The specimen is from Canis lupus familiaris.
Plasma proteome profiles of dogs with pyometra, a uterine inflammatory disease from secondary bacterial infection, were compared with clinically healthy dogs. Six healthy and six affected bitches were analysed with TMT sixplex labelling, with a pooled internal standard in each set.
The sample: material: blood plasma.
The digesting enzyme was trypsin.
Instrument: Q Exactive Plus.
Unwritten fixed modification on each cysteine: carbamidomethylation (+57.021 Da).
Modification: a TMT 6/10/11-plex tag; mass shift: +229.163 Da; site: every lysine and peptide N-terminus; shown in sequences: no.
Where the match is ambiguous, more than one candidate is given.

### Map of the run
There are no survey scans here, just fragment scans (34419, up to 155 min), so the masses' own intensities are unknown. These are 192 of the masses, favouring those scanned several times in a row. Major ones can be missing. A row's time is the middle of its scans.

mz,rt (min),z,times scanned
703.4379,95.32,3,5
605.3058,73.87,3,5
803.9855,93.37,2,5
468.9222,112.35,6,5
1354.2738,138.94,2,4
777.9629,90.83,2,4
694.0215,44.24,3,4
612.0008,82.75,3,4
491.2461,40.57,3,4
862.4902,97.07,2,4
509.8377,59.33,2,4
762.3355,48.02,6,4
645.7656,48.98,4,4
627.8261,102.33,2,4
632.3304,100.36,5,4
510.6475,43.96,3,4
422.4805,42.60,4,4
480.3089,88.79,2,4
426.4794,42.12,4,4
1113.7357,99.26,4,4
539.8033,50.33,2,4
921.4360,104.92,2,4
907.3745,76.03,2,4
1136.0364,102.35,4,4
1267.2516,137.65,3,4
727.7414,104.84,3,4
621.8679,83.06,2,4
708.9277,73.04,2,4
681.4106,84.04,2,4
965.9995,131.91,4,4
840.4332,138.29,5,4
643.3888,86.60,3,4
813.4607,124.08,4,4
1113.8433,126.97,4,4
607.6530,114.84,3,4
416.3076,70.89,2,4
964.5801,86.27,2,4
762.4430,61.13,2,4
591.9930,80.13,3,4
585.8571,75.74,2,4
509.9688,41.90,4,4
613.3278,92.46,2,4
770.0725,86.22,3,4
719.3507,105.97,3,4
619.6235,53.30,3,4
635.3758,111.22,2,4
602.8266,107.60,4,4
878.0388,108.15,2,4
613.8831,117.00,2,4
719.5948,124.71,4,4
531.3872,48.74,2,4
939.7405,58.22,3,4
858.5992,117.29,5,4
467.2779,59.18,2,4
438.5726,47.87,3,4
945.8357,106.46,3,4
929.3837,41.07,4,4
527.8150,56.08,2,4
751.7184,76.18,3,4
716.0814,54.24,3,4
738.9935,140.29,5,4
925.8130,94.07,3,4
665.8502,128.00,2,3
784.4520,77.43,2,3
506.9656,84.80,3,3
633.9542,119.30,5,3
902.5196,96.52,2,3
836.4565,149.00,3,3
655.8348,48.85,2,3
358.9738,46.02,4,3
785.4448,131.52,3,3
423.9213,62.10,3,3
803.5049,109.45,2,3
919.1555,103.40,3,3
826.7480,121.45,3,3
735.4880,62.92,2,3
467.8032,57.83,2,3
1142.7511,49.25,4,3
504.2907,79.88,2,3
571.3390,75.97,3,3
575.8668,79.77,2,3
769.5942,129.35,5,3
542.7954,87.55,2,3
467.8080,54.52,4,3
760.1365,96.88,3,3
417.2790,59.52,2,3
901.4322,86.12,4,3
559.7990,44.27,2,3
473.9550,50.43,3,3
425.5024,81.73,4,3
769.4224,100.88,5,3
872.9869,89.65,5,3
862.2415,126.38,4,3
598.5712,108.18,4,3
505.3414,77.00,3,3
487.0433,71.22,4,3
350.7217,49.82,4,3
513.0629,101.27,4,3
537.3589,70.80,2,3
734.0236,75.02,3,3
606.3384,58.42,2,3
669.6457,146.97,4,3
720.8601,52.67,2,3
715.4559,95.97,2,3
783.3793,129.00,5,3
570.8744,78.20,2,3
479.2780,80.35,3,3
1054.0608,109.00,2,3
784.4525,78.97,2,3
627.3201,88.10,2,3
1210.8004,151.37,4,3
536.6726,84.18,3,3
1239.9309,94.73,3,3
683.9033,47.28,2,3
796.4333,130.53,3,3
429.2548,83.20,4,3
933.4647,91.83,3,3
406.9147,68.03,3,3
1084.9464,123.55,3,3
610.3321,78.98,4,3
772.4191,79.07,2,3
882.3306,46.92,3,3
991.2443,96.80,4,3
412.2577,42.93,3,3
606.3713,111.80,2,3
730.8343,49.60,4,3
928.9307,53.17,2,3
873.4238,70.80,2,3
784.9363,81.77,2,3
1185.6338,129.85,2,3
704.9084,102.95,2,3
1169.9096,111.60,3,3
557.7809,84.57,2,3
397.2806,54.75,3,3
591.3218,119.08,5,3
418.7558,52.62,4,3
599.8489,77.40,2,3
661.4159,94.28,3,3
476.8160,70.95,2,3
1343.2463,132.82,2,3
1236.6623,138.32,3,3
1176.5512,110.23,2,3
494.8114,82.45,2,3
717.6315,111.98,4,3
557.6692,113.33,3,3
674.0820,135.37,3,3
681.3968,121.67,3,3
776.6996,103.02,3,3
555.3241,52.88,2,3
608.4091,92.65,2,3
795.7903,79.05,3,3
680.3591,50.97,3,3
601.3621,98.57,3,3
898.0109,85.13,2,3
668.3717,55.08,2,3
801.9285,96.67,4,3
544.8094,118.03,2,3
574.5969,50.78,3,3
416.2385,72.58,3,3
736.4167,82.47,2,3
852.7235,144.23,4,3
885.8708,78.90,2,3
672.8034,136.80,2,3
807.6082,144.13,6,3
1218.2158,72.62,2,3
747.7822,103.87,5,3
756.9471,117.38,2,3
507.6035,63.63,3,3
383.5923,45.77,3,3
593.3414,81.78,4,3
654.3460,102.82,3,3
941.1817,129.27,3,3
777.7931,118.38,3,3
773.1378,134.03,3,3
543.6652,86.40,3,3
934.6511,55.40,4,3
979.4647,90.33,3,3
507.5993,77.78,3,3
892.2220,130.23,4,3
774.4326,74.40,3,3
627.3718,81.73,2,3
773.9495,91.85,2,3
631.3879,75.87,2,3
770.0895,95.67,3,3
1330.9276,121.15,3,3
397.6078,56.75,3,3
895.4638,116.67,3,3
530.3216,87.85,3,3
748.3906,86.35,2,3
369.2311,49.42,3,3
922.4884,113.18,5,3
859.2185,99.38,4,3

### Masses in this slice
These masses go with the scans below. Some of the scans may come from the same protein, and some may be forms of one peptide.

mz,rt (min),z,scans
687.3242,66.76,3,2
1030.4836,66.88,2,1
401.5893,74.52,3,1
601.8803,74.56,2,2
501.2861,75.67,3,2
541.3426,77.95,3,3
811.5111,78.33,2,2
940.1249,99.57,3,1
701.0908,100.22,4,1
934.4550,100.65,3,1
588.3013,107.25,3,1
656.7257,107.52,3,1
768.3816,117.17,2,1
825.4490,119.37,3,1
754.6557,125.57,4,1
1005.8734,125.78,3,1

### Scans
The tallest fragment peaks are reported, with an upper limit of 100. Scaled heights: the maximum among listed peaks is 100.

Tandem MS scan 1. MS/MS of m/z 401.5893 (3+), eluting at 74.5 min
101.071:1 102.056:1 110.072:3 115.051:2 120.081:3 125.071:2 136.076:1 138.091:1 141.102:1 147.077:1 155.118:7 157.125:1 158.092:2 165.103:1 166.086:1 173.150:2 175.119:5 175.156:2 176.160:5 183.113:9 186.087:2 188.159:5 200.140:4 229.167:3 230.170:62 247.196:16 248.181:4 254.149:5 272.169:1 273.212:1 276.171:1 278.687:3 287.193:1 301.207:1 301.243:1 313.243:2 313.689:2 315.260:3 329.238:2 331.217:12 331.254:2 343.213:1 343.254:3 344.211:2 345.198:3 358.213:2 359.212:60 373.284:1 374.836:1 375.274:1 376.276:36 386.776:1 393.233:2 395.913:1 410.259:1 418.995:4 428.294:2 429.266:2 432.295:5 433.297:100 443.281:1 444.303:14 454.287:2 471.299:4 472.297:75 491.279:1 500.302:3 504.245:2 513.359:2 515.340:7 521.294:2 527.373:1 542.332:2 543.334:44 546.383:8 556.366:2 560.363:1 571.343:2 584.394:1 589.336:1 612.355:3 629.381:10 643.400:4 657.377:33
Candidate peptides:
1. ELANLGK, very strong, 99%
From: Vitamin D-binding protein (GC, A0A8P0TJY2)
Annotated peaks: 102.056 -> Imm-E | 158.092 -> AN-CO internal | 186.087 -> AN internal | 230.170 -> tag ion | 331.217 -> a1 | 359.212 -> b1 | 376.276 -> y1 | 395.913 -> prec-NH3^3+ | 433.297 -> y2 | 444.303 -> a2 | 454.287 -> b2-H2O | 472.297 -> b2 | 515.340 -> a3 | 543.334 -> b3 | 546.383 -> y3 | 629.381 -> a4 | 643.400 -> y4-NH3 | 657.377 -> b4

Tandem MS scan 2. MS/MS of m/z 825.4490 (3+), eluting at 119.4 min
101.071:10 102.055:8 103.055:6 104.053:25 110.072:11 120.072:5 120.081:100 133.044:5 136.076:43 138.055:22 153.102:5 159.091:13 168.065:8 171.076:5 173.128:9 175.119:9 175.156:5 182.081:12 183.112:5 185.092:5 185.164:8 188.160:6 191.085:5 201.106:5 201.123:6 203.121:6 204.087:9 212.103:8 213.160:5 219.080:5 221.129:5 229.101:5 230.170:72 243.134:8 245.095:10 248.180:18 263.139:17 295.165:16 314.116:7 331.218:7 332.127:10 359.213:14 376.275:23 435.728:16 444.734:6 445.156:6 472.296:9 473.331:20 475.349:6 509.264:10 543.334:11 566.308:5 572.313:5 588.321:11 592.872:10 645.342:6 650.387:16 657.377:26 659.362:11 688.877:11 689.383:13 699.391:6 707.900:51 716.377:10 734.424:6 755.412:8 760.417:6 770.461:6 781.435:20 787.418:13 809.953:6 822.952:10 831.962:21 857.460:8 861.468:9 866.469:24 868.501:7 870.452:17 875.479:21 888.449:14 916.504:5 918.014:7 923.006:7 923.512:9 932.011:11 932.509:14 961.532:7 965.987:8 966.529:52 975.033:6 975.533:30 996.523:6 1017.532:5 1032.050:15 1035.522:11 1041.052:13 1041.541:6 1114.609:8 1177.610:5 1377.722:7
Compared with scan 1, the neutral mass is about 1271.58 Da heavier. The peaks in common include that scan's b1, b2, b3 and b4.
Candidate peptides:
1. ELANLGKDDFTSLSMVLY, very strong, 99%
From: Vitamin D-binding protein (GC, A0A8P0TJY2)
Annotated peaks: 102.055 -> Imm-E | 104.053 -> Imm-M | 120.081 -> Imm-F | 136.076 -> Imm-Y | 173.128 -> SL-CO internal | 182.081 -> y1 | 183.112 -> SL-H2O internal | 185.164 -> VL-CO internal | 191.085 -> SM-CO internal | 201.123 -> SL internal | 213.160 -> VL internal | 219.080 -> SM internal | 230.170 -> tag ion | 295.165 -> y2 | 331.218 -> a1 | 359.213 -> b1 | 472.296 -> b2 | 543.334 -> b3 | 588.321 -> KDD internal | 592.872 -> b7^2+ | 645.342 -> GKDD internal | 650.387 -> b8^2+ | 657.377 -> b4 | 699.391 -> b9-NH3^2+ | 707.900 -> b9^2+ | 770.461 -> b5 | 781.435 -> b10^2+ | 822.952 -> b11-H2O^2+ | 831.962 -> b11^2+ | 866.469 -> b12-H2O^2+ | 875.479 -> b12^2+ | 923.006 -> b13-H2O^2+ | 923.512 -> b13-NH3^2+ | 932.011 -> b13^2+ | 932.509 -> b13^2+ 13C | 966.529 -> b14-H2O^2+ | 975.533 -> b14^2+ | 1032.050 -> b15-H2O^2+ | 1041.052 -> b15^2+

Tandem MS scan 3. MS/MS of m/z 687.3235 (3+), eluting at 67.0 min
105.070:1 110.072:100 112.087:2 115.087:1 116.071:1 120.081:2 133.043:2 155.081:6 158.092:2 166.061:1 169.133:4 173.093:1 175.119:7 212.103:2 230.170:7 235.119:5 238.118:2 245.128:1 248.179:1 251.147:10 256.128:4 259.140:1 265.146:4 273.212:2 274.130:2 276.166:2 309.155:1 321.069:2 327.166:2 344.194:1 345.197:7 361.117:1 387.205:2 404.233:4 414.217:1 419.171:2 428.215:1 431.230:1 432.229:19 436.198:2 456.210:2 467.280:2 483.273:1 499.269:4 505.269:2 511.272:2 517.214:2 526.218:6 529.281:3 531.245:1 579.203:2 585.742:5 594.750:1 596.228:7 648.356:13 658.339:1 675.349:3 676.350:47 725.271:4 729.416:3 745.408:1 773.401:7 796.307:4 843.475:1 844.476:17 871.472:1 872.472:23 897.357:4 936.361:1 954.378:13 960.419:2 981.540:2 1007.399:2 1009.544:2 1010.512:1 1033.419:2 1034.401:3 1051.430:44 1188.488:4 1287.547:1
Candidate peptides:
1. DSPFPVHPGTAECCTR, very strong, 99%
From: Vitamin D-binding protein (GC, A0A8P0TJY2)
Annotated peaks: 110.072 -> Imm-H | 112.087 -> Imm-R-NH3 | 120.081 -> Imm-F | 133.043 -> Imm-C(cam) | 155.081 -> PG internal | 158.092 -> y1-NH3 | 173.093 -> TA internal | 175.119 -> y1 | 230.170 -> tag ion | 235.119 -> HP internal | 238.118 -> PGT-H2O internal | 245.128 -> PF internal | 256.128 -> PGT internal | 259.140 -> y2-NH3 | 276.166 -> y2 | 321.069 -> CC internal | 327.166 -> PGTA internal | 344.194 -> FPV internal | 345.197 -> b1 | 361.117 -> AEC internal | 404.233 -> a2 | 414.217 -> b2-H2O | 419.171 -> y3-NH3 | 432.229 -> b2 | 436.198 -> y3 | 456.210 -> PGTAE internal | 505.269 -> b7^2+ | 511.272 -> b3-H2O | 517.214 -> y9-H2O^2+ | 526.218 -> y9^2+ | 529.281 -> b3 | 579.203 -> y4-NH3 | 585.742 -> y10-H2O^2+ | 594.750 -> y10^2+ | 596.228 -> y4 | 648.356 -> a4 | 658.339 -> b4-H2O | 676.350 -> b4 | 725.271 -> y5 | 745.408 -> a5 | 773.401 -> b5 | 796.307 -> y6 | 844.476 -> a6 | 872.472 -> b6 | 897.357 -> y7 | 936.361 -> y8-H2O | 954.378 -> y8 | 1033.419 -> y9-H2O | 1034.401 -> y9-NH3 | 1051.430 -> y9 | 1188.488 -> y10 | 1287.547 -> y11

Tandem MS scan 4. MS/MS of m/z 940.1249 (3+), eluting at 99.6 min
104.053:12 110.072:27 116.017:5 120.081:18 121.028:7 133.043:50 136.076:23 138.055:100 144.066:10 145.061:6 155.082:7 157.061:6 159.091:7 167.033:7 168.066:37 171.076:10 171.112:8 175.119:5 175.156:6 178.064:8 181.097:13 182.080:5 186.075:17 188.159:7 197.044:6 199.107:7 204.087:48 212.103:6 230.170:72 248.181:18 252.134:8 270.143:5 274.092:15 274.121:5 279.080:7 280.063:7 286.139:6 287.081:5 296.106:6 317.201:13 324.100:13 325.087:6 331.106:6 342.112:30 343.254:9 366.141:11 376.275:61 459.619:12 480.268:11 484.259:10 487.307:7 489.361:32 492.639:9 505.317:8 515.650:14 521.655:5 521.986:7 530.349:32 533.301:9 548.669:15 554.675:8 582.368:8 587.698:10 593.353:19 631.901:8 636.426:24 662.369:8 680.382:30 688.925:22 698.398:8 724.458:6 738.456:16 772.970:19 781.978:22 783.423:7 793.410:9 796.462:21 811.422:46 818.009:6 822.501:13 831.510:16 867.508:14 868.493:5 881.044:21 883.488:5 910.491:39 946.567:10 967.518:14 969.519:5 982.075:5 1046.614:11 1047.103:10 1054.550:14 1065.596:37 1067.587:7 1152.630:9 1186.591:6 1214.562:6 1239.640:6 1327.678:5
Candidate peptides:
1. SYLSMVGSCCTSSSP(ox)TACFLK with an M+1 precursor, strong, 90%
From: Vitamin D-binding protein (GC, A0A8P0TJY2)
Annotated peaks: 104.053 -> Imm-M | 120.081 -> Imm-F | 133.043 -> Imm-C(cam) | 136.076 -> Imm-Y | 230.170 -> tag ion | 286.139 -> P(ox)TA internal | 317.201 -> b1 | 376.275 -> y1 | 480.268 -> b2 | 489.361 -> y2 | 593.353 -> b3 | 636.426 -> y3 | 662.369 -> b4-H2O | 680.382 -> b4 | 783.423 -> a5 | 793.410 -> b5-H2O | 796.462 -> y4 | 811.422 -> b5 | 867.508 -> y5 | 910.491 -> b6 | 967.518 -> b7 | 1054.550 -> b8 | 1214.562 -> b9

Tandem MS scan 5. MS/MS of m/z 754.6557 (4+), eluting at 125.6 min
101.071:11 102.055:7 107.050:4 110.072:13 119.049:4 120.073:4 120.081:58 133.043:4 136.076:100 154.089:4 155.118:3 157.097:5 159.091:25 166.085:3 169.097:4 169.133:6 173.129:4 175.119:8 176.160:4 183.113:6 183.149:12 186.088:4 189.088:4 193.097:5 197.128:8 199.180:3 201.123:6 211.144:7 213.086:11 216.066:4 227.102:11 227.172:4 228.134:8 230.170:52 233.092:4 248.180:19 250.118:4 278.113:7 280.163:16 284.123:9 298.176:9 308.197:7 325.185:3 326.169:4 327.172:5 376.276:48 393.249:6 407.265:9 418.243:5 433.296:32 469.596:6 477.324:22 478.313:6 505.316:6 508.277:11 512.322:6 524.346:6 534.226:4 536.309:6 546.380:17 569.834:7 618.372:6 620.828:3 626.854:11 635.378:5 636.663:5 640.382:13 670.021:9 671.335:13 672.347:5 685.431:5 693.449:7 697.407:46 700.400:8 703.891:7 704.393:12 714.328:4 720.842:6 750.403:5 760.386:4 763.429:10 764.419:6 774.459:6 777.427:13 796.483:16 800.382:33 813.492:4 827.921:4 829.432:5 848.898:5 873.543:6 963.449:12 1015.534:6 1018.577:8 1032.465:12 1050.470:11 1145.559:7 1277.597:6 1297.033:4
Candidate peptides:
1. FMYEYSINYGQAPLSLLVGYTK, very strong, 99%
From: Vitamin D-binding protein (GC, A0A8P0TJY2)
Annotated peaks: 101.071 -> Imm-Q | 102.055 -> Imm-E | 120.081 -> Imm-F | 136.076 -> Imm-Y | 157.097 -> VG internal | 169.097 -> AP internal | 173.129 -> SI-CO internal | 183.113 -> SI-H2O internal | 183.149 -> PL-CO internal | 186.088 -> GQ internal | 201.123 -> SI internal | 211.144 -> PL internal | 228.134 -> IN internal | 230.170 -> tag ion | 250.118 -> NY-CO internal | 278.113 -> NY internal | 280.163 -> PLS-H2O internal | 298.176 -> PLS internal | 376.276 -> y1 | 477.324 -> y2 | 508.277 -> b2 | 524.346 -> PLSLL internal | 640.382 -> y3 | 671.335 -> b3 | 697.407 -> y4 | 750.403 -> prec-NH3^4+ | 796.483 -> y5 | 800.382 -> b4 | 963.449 -> b5 | 1018.577 -> y17-NH3^2+ | 1032.465 -> b6-H2O | 1050.470 -> b6 | 1145.559 -> b7-H2O | 1277.597 -> b8

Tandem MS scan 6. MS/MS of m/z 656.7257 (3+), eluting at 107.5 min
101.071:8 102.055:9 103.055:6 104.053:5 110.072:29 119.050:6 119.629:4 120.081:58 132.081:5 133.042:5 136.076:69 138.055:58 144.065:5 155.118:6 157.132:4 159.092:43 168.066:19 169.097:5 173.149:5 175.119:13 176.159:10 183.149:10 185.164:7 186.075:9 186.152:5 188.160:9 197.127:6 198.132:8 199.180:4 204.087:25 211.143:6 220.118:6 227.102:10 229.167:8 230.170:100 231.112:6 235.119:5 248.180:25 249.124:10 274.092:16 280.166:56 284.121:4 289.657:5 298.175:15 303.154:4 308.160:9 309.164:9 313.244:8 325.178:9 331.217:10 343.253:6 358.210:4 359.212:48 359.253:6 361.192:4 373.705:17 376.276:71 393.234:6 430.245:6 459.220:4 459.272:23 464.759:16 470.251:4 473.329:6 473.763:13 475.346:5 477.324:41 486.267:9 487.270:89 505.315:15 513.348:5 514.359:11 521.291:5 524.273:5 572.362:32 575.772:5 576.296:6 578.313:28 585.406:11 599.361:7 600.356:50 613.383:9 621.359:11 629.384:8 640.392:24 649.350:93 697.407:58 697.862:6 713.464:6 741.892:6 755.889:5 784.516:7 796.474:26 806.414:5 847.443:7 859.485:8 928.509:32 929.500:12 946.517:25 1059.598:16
Compared with scan 5, the neutral mass is about 1047.44 Da lighter. Recurring here: scan 5's y1, y2, y3, y4 and y5.
Candidate peptides:
1. YGQAPLSLLVGYTK, very strong, 99%
From: Vitamin D-binding protein (GC, A0A8P0TJY2)
Annotated peaks: 101.071 -> Imm-Q | 136.076 -> Imm-Y | 230.170 -> tag ion | 280.166 -> PLS-H2O internal | 298.175 -> PLS internal | 359.253 -> y1-NH3 | 376.276 -> y1 | 393.234 -> b1 | 477.324 -> y2 | 578.313 -> b3 | 621.359 -> a4 | 640.392 -> y3 | 649.350 -> b4 | 697.407 -> y4 | 796.474 -> y5 | 859.485 -> b6 | 928.509 -> b7-H2O | 929.500 -> b7-NH3 | 946.517 -> b7 | 1059.598 -> b8

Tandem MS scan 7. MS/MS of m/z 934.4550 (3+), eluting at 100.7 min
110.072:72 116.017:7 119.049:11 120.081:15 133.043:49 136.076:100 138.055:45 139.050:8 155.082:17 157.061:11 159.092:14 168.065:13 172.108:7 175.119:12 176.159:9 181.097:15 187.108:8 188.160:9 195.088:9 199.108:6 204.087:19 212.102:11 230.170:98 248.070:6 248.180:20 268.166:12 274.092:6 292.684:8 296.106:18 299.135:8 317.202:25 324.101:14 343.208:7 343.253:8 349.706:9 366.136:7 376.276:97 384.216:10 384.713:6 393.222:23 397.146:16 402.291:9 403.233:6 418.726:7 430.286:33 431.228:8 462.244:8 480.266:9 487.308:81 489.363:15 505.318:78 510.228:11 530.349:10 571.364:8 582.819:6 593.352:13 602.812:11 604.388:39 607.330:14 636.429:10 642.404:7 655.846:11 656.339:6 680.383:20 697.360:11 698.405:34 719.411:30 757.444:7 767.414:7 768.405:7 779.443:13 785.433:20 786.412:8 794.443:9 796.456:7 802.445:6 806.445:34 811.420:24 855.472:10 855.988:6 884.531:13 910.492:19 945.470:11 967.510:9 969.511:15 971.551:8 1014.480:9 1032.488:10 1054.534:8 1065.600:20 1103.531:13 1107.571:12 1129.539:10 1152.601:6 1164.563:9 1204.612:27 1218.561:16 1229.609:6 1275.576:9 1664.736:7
Candidate peptides:
1. SYLSMVGSCCTSSSPTACFLK, very strong, 99%
From: Vitamin D-binding protein (GC, A0A8P0TJY2)
Annotated peaks: 120.081 -> Imm-F | 133.043 -> Imm-C(cam) | 136.076 -> Imm-Y | 230.170 -> tag ion | 317.202 -> b1 | 376.276 -> y1 | 480.266 -> b2 | 489.363 -> y2 | 593.352 -> b3 | 636.429 -> y3 | 680.383 -> b4 | 779.443 -> y4-NH3 | 796.456 -> y4 | 811.420 -> b5 | 910.492 -> b6 | 967.510 -> b7 | 1054.534 -> b8 | 1065.600 -> y7

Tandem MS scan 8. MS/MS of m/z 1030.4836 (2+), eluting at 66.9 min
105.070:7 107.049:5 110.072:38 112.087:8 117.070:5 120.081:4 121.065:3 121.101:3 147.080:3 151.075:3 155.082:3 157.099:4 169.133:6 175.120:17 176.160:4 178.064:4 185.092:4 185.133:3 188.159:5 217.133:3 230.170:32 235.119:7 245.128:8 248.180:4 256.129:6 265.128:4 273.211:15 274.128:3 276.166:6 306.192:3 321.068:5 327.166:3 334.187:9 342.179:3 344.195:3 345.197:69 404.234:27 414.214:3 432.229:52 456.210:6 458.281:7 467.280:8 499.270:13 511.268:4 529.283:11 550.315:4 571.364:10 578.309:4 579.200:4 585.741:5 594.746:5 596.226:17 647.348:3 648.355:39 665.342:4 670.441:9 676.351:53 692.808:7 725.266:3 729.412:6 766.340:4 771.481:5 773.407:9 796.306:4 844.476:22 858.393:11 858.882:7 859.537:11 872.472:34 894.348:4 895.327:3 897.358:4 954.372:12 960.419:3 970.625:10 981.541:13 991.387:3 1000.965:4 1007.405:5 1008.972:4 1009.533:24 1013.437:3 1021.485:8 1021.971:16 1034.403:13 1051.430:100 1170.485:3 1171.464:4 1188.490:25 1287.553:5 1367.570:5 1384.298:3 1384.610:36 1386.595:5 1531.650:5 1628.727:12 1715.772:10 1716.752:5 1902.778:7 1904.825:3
The same neutral mass as scan 3, in a different charge state and at about the same time. The peaks in common include that scan's y5, y6, y7, y8, y9, y10, y10^2+ and y11.
Candidate peptides:
1. DSPFPVHPGTAECCTR, very strong, 99%
From: Vitamin D-binding protein (GC, A0A8P0TJY2)
Annotated peaks: 110.072 -> Imm-H | 112.087 -> Imm-R-NH3 | 120.081 -> Imm-F | 155.082 -> PG internal | 157.099 -> SP-CO internal | 175.120 -> y1 | 185.092 -> SP internal | 217.133 -> PF-CO internal | 230.170 -> tag ion | 235.119 -> HP internal | 245.128 -> PF internal | 256.129 -> PGT internal | 276.166 -> y2 | 321.068 -> CC internal | 327.166 -> PGTA internal | 334.187 -> PVH internal | 342.179 -> PFP internal | 344.195 -> FPV internal | 345.197 -> b1 | 404.234 -> a2 | 414.214 -> b2-H2O | 432.229 -> b2 | 456.210 -> PGTAE internal | 511.268 -> b3-H2O | 529.283 -> b3 | 578.309 -> PFPVH internal | 579.200 -> y4-NH3 | 585.741 -> y10-H2O^2+ | 594.746 -> y10^2+ | 596.226 -> y4 | 648.355 -> a4 | 676.351 -> b4 | 692.808 -> y12^2+ | 725.266 -> y5 | 766.340 -> y13^2+ | 773.407 -> b5 | 796.306 -> y6 | 844.476 -> a6 | 858.393 -> y15^2+ | 872.472 -> b6 | 897.358 -> y7 | 954.372 -> y8 | 981.541 -> a7 | 1009.533 -> b7 | 1021.485 -> prec-H2O^2+ | 1021.971 -> prec-NH3^2+ | 1034.403 -> y9-NH3 | 1051.430 -> y9 | 1170.485 -> y10-H2O | 1171.464 -> y10-NH3 | 1188.490 -> y10 | 1287.553 -> y11 | 1367.570 -> y12-NH3 | 1384.610 -> y12 | 1628.727 -> y14 | 1715.772 -> y15

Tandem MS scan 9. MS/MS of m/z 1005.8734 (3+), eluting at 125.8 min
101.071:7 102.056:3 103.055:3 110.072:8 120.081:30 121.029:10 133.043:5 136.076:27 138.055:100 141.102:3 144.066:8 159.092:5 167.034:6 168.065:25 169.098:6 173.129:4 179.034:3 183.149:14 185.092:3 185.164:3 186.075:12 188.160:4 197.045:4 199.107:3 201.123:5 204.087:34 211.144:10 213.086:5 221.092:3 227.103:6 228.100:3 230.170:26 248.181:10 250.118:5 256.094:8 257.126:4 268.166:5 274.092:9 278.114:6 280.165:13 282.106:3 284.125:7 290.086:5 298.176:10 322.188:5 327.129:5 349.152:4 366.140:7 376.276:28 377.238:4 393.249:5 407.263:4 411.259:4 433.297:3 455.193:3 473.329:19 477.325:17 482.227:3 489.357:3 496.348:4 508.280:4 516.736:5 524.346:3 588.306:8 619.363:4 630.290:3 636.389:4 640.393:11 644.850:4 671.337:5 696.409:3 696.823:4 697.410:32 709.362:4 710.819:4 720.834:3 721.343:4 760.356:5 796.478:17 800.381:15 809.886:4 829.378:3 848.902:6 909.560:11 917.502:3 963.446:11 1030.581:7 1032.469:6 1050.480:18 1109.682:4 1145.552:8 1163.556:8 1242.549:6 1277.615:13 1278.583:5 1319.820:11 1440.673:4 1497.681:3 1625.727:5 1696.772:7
Same neutral mass as scan 5, at another charge and at about the same time. The peaks in common include that scan's b5, b6, b8, y1, y2, y3, y4 and y5.
Candidate peptides:
1. FMYEYSINYGQAPLSLLVGYTK, very strong, 99%
From: Vitamin D-binding protein (GC, A0A8P0TJY2)
Annotated peaks: 101.071 -> Imm-Q | 102.056 -> Imm-E | 120.081 -> Imm-F | 136.076 -> Imm-Y | 230.170 -> tag ion | 257.126 -> GQA internal | 280.165 -> PLS-H2O internal | 298.176 -> PLS internal | 349.152 -> YGQ internal | 376.276 -> y1 | 377.238 -> b1 | 411.259 -> PLSL internal | 477.325 -> y2 | 508.280 -> b2 | 524.346 -> PLSLL internal | 640.393 -> y3 | 671.337 -> b3 | 697.410 -> y4 | 796.478 -> y5 | 800.381 -> b4 | 909.560 -> y6 | 963.446 -> b5 | 1032.469 -> b6-H2O | 1050.480 -> b6 | 1109.682 -> y8 | 1145.552 -> b7-H2O | 1163.556 -> b7 | 1277.615 -> b8 | 1319.820 -> y10 | 1440.673 -> b9 | 1497.681 -> b10 | 1625.727 -> b11 | 1696.772 -> b12

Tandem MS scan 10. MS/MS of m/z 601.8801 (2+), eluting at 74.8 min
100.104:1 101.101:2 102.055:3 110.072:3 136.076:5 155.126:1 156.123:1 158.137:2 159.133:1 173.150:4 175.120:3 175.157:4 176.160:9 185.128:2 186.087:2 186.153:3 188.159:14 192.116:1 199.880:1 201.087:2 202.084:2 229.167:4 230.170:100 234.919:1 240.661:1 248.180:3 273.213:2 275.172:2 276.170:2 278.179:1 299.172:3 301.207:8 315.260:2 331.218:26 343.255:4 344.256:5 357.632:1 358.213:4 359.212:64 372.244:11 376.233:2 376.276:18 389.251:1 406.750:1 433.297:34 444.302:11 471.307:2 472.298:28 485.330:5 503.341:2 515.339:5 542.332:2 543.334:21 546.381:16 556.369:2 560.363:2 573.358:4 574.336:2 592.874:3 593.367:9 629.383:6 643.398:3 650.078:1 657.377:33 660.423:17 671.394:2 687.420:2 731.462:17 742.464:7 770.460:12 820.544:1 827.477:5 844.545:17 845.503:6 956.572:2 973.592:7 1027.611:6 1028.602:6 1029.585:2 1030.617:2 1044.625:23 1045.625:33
The same neutral mass as scan 1, in a different charge state and at about the same time. Recurring here: scan 1's b1, b2, b3, b4, y1, y2 and y3.
Candidate peptides:
1. ELANLGK, very strong, 99%
From: Vitamin D-binding protein (GC, A0A8P0TJY2)
Annotated peaks: 102.055 -> Imm-E | 185.128 -> LA internal | 186.087 -> AN internal | 230.170 -> tag ion | 299.172 -> LAN internal | 331.218 -> a1 | 359.212 -> b1 | 376.276 -> y1 | 433.297 -> y2 | 444.302 -> a2 | 472.298 -> b2 | 515.339 -> a3 | 543.334 -> b3 | 546.381 -> y3 | 592.874 -> prec-H2O^2+ | 593.367 -> prec-NH3^2+ | 629.383 -> a4 | 643.398 -> y4-NH3 | 657.377 -> b4 | 660.423 -> y4 | 731.462 -> y5 | 742.464 -> a5 | 770.460 -> b5 | 827.477 -> b6 | 844.545 -> y6

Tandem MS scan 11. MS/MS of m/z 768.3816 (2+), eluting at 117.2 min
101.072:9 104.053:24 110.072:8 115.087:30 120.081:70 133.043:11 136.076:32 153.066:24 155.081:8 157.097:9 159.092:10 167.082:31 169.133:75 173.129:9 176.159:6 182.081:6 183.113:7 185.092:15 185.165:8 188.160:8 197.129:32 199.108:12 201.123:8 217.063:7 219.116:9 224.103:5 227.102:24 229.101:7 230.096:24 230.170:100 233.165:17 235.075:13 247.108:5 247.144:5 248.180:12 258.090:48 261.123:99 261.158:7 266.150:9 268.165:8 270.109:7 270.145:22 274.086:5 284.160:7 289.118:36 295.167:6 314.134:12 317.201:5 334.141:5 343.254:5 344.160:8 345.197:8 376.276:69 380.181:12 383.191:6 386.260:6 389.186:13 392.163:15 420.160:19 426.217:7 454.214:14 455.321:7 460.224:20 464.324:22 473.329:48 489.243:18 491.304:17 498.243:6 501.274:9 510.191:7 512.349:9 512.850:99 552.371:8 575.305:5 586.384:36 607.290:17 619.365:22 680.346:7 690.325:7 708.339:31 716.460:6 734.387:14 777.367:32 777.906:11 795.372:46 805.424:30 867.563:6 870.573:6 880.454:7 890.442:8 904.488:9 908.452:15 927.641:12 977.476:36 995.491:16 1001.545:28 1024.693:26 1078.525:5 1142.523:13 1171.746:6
Candidate peptides:
1. DDFTSLSM(ox)VLY, very strong, 99%
From: Vitamin D-binding protein (GC, A0A8P0TJY2)
Annotated peaks: 104.053 -> Imm-M | 120.081 -> Imm-F | 136.076 -> Imm-Y | 182.081 -> y1 | 230.170 -> tag ion | 295.167 -> y2 | 317.201 -> a1 | 334.141 -> SM(ox)V internal | 345.197 -> b1 | 460.224 -> b2 | 607.290 -> b3 | 680.346 -> a4 | 690.325 -> b4-H2O | 708.339 -> b4 | 777.367 -> b5-H2O | 795.372 -> b5 | 890.442 -> b6-H2O | 908.452 -> b6 | 977.476 -> b7-H2O | 995.491 -> b7 | 1078.525 -> b8-CH4SO | 1142.523 -> b8

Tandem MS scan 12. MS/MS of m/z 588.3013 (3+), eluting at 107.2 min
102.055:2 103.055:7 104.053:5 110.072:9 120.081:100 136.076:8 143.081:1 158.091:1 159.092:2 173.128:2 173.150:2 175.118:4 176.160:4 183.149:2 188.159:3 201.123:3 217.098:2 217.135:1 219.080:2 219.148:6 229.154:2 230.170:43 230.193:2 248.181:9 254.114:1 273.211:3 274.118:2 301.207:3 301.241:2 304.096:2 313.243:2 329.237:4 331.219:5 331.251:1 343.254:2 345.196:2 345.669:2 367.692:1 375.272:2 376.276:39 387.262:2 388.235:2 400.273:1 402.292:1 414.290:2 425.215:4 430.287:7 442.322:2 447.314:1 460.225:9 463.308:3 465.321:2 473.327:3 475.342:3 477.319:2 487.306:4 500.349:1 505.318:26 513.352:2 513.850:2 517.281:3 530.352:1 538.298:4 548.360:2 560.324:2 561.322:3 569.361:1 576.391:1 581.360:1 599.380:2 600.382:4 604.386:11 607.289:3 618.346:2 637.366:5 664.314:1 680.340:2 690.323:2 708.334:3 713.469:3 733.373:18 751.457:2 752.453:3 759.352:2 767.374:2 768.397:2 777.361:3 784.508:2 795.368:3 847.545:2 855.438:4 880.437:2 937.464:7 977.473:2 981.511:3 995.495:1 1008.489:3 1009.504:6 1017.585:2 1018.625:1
Relative to scan 11, the neutral mass is about 227.13 Da heavier. The peaks in common include scan 11's b1, b2, b3, b4, b5 and b7.
Candidate peptides:
1. DDFTSLSMVLYSR, very strong, 99%
From: Vitamin D-binding protein (GC, A0A8P0TJY2)
Annotated peaks: 104.053 -> Imm-M | 120.081 -> Imm-F | 136.076 -> Imm-Y | 158.091 -> y1-NH3 | 175.118 -> y1 | 230.170 -> tag ion | 345.196 -> b1 | 425.215 -> y3 | 460.225 -> b2 | 538.298 -> y4 | 607.289 -> b3 | 637.366 -> y5 | 680.340 -> a4 | 690.323 -> b4-H2O | 708.334 -> b4 | 767.374 -> a5 | 768.397 -> y6 | 777.361 -> b5-H2O | 795.368 -> b5 | 855.438 -> y7 | 977.473 -> b7-H2O | 995.495 -> b7
Looks chimeric with: TVMGDFGAFVEK, 3+, precursor 586.99. Ions: 376.276 -> y1 | 430.287 -> b2 | 505.318 -> y2 | 561.322 -> b3 | 604.386 -> y3 | 618.346 -> b4 | 733.373 -> b5 | 751.457 -> y4 | 880.437 -> b6 | 937.464 -> b7

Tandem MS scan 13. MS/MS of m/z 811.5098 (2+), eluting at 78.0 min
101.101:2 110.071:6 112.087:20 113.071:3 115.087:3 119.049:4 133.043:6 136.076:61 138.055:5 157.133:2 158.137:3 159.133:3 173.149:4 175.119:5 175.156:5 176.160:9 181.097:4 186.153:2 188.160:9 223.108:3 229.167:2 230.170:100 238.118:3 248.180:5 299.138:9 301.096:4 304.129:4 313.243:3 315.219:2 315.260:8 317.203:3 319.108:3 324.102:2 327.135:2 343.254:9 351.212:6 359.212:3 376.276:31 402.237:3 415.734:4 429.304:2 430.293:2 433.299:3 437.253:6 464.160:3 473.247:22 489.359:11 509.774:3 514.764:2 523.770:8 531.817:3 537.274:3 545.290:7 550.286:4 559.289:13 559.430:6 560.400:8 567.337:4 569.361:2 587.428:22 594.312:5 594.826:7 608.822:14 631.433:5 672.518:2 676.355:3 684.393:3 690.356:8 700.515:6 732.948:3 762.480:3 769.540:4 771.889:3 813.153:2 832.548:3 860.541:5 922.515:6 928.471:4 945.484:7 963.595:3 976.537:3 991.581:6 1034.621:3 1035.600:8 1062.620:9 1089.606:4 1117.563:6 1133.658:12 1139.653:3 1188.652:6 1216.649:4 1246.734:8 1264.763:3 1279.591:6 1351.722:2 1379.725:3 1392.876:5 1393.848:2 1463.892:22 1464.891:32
Candidate peptides:
1. KLCMAALK, very strong, 99%
From: Vitamin D-binding protein (GC, A0A8P0TJY2)
Annotated peaks: 133.043 -> Imm-C(cam) | 230.170 -> tag ion | 376.276 -> y1 | 489.359 -> y2 | 531.817 -> b5^2+ | 559.430 -> a1 | 560.400 -> y3 | 567.337 -> b6^2+ | 587.428 -> b1 | 631.433 -> y4 | 672.518 -> a2 | 700.515 -> b2 | 762.480 -> y5 | 832.548 -> a3 | 860.541 -> b3 | 922.515 -> y6 | 963.595 -> a4 | 991.581 -> b4 | 1034.621 -> a5 | 1035.600 -> y7 | 1062.620 -> b5 | 1133.658 -> b6 | 1246.734 -> b7

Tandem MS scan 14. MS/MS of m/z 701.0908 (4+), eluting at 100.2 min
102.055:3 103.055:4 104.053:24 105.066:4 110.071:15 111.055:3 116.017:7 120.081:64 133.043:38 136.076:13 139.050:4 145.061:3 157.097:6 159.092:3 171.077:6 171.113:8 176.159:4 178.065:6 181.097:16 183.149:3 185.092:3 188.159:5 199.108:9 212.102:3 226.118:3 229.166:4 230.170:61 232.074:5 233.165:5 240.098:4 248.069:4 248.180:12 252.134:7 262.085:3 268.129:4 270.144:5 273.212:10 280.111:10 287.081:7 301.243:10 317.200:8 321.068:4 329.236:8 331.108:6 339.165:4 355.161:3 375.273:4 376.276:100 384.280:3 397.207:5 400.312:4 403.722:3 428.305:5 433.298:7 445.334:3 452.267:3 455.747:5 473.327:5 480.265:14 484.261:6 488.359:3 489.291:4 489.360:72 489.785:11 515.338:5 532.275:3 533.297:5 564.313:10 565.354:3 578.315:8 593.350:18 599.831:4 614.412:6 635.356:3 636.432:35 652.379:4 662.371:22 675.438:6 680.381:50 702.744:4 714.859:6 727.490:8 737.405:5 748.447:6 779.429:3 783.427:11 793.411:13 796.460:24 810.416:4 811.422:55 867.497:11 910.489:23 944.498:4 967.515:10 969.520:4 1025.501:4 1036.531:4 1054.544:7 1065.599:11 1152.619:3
The same neutral mass as scan 7, in a different charge state and at about the same time. Shared peaks include scan 7's b6, b7, b8, y1, y2, y3, y4 and y7.
Candidate peptides:
1. SYLSMVGSCCTSSSPTACFLK, very strong, 99%
From: Vitamin D-binding protein (GC, A0A8P0TJY2)
Annotated peaks: 104.053 -> Imm-M | 120.081 -> Imm-F | 133.043 -> Imm-C(cam) | 136.076 -> Imm-Y | 145.061 -> GS internal | 157.097 -> VG internal | 171.113 -> PT-CO internal | 181.097 -> PT-H2O internal | 185.092 -> SP internal | 199.108 -> PT internal | 230.170 -> tag ion | 232.074 -> AC internal | 248.069 -> SC internal | 252.134 -> PTA-H2O internal | 262.085 -> CT internal | 270.144 -> PTA internal | 317.200 -> b1 | 321.068 -> CC internal | 376.276 -> y1 | 452.267 -> a2 | 480.265 -> b2 | 489.360 -> y2 | 533.297 -> y7^2+ | 565.354 -> a3 | 593.350 -> b3 | 636.432 -> y3 | 662.371 -> b4-H2O | 680.381 -> b4 | 779.429 -> y4-NH3 | 783.427 -> a5 | 793.411 -> b5-H2O | 796.460 -> y4 | 811.422 -> b5 | 867.497 -> y5 | 910.489 -> b6 | 967.515 -> b7 | 1036.531 -> b8-H2O | 1054.544 -> b8 | 1065.599 -> y7 | 1152.619 -> y8

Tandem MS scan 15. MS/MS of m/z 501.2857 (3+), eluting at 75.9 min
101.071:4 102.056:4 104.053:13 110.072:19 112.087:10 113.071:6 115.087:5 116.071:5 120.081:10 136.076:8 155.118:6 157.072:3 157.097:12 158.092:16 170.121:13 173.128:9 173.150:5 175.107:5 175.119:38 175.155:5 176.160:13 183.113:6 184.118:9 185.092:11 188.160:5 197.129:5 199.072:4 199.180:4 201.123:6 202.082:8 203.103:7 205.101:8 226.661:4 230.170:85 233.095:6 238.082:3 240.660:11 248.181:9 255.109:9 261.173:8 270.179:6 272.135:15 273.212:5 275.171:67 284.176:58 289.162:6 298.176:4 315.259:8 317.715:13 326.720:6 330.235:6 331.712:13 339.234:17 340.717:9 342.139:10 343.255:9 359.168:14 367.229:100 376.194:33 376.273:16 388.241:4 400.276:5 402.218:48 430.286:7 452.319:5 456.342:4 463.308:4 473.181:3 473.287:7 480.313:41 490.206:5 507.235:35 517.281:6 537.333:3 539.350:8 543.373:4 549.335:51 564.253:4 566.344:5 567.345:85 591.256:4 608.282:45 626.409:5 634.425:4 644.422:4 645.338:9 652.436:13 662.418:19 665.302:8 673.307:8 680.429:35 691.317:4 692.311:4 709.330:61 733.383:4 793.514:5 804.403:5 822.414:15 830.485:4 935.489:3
Candidate peptides:
1. HLSLLTTMSNR, very strong, 99%
From: Vitamin D-binding protein (GC, A0A8P0TJY2)
Annotated peaks: 104.053 -> Imm-M | 110.072 -> Imm-H | 112.087 -> Imm-R-NH3 | 158.092 -> y1-NH3 | 173.128 -> LS-CO internal | 175.107 -> TT-CO internal | 175.119 -> y1 | 183.113 -> LS-H2O internal | 184.118 -> b1^2+ | 185.092 -> TT-H2O internal | 201.123 -> LS internal | 202.082 -> SN internal | 203.103 -> TT internal | 205.101 -> TM-CO internal | 230.170 -> tag ion | 233.095 -> TM internal | 240.660 -> b2^2+ | 272.135 -> y2-NH3 | 275.171 -> b3-H2O^2+ | 284.176 -> b3^2+ | 289.162 -> y2 | 331.712 -> b4-H2O^2+ | 339.234 -> a1 | 340.717 -> b4^2+ | 359.168 -> y3-NH3 | 367.229 -> b1 | 376.194 -> y3 | 452.319 -> a2 | 480.313 -> b2 | 490.206 -> y4-NH3 | 507.235 -> y4 | 539.350 -> a3 | 549.335 -> b3-H2O | 567.345 -> b3 | 591.256 -> y5-NH3 | 608.282 -> y5 | 652.436 -> a4 | 662.418 -> b4-H2O | 680.429 -> b4 | 691.317 -> y6-H2O | 709.330 -> y6 | 793.514 -> b5 | 804.403 -> y7-H2O | 822.414 -> y7 | 935.489 -> y8

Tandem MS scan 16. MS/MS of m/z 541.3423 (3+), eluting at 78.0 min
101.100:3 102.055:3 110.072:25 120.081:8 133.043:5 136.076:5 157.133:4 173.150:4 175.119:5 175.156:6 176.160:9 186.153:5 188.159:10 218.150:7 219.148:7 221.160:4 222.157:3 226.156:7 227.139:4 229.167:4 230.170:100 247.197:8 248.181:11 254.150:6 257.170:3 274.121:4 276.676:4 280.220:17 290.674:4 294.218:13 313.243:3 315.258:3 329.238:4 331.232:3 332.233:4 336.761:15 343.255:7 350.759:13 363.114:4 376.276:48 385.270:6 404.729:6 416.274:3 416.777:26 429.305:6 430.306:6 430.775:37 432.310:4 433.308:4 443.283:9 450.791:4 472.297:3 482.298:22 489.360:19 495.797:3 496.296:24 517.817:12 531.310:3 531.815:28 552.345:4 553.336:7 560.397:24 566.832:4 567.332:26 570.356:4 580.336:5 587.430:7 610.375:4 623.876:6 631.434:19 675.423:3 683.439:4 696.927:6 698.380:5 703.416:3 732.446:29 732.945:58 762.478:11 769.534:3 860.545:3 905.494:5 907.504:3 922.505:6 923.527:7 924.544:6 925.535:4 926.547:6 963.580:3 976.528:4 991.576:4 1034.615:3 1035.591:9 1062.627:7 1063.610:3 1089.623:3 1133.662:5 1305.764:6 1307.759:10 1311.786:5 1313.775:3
Same neutral mass as scan 13, at another charge and at about the same time. The peaks in common include that scan's b6^2+, y1, y2, y3, y4, y5, y6 and y7.
Candidate peptides:
1. KLCMAALK, very strong, 99%
From: Vitamin D-binding protein (GC, A0A8P0TJY2)
Annotated peaks: 133.043 -> Imm-C(cam) | 230.170 -> tag ion | 274.121 -> MAA internal | 294.218 -> b1^2+ | 350.759 -> b2^2+ | 363.114 -> CMA internal | 376.276 -> y1 | 430.775 -> b3^2+ | 489.360 -> y2 | 496.296 -> b4^2+ | 531.815 -> b5^2+ | 560.397 -> y3 | 567.332 -> b6^2+ | 587.430 -> b1 | 623.876 -> b7^2+ | 631.434 -> y4 | 762.478 -> y5 | 860.545 -> b3 | 922.505 -> y6 | 991.576 -> b4 | 1035.591 -> y7 | 1062.627 -> b5 | 1133.662 -> b6

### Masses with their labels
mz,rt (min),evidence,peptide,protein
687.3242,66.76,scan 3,DSPFPVHPGTAECCTR,Vitamin D-binding protein (A0A8P0TJY2)
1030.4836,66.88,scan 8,DSPFPVHPGTAECCTR,Vitamin D-binding protein (A0A8P0TJY2)
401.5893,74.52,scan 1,ELANLGK,Vitamin D-binding protein (A0A8P0TJY2)
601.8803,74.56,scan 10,ELANLGK,Vitamin D-binding protein (A0A8P0TJY2)
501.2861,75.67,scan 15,HLSLLTTMSNR,Vitamin D-binding protein (A0A8P0TJY2)
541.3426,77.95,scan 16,KLCMAALK,Vitamin D-binding protein (A0A8P0TJY2)
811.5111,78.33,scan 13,KLCMAALK,Vitamin D-binding protein (A0A8P0TJY2)
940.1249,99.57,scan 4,SYLSMVGSCCTSSSP(ox)TACFLK with an M+1 precursor,Vitamin D-binding protein (A0A8P0TJY2)
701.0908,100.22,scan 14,SYLSMVGSCCTSSSPTACFLK,Vitamin D-binding protein (A0A8P0TJY2)
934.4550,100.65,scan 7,SYLSMVGSCCTSSSPTACFLK,Vitamin D-binding protein (A0A8P0TJY2)
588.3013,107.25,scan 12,DDFTSLSMVLYSR,Vitamin D-binding protein (A0A8P0TJY2)
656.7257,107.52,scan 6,YGQAPLSLLVGYTK,Vitamin D-binding protein (A0A8P0TJY2)
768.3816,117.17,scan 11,DDFTSLSM(ox)VLY,Vitamin D-binding protein (A0A8P0TJY2)
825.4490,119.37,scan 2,ELANLGKDDFTSLSMVLY,Vitamin D-binding protein (A0A8P0TJY2)
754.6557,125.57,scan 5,FMYEYSINYGQAPLSLLVGYTK,Vitamin D-binding protein (A0A8P0TJY2)
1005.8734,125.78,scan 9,FMYEYSINYGQAPLSLLVGYTK,Vitamin D-binding protein (A0A8P0TJY2)

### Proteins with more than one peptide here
- Scans 1, 2, 3, 4, 5, 6, 7, 8, 9, 10, 11, 12, 13, 14, 15 and 16: 10 peptides of Vitamin D-binding protein (GC, A0A8P0TJY2). These scans cover residues 48-67, 116-131, 137-144, 176-218 and 225-235 of its 491 residues.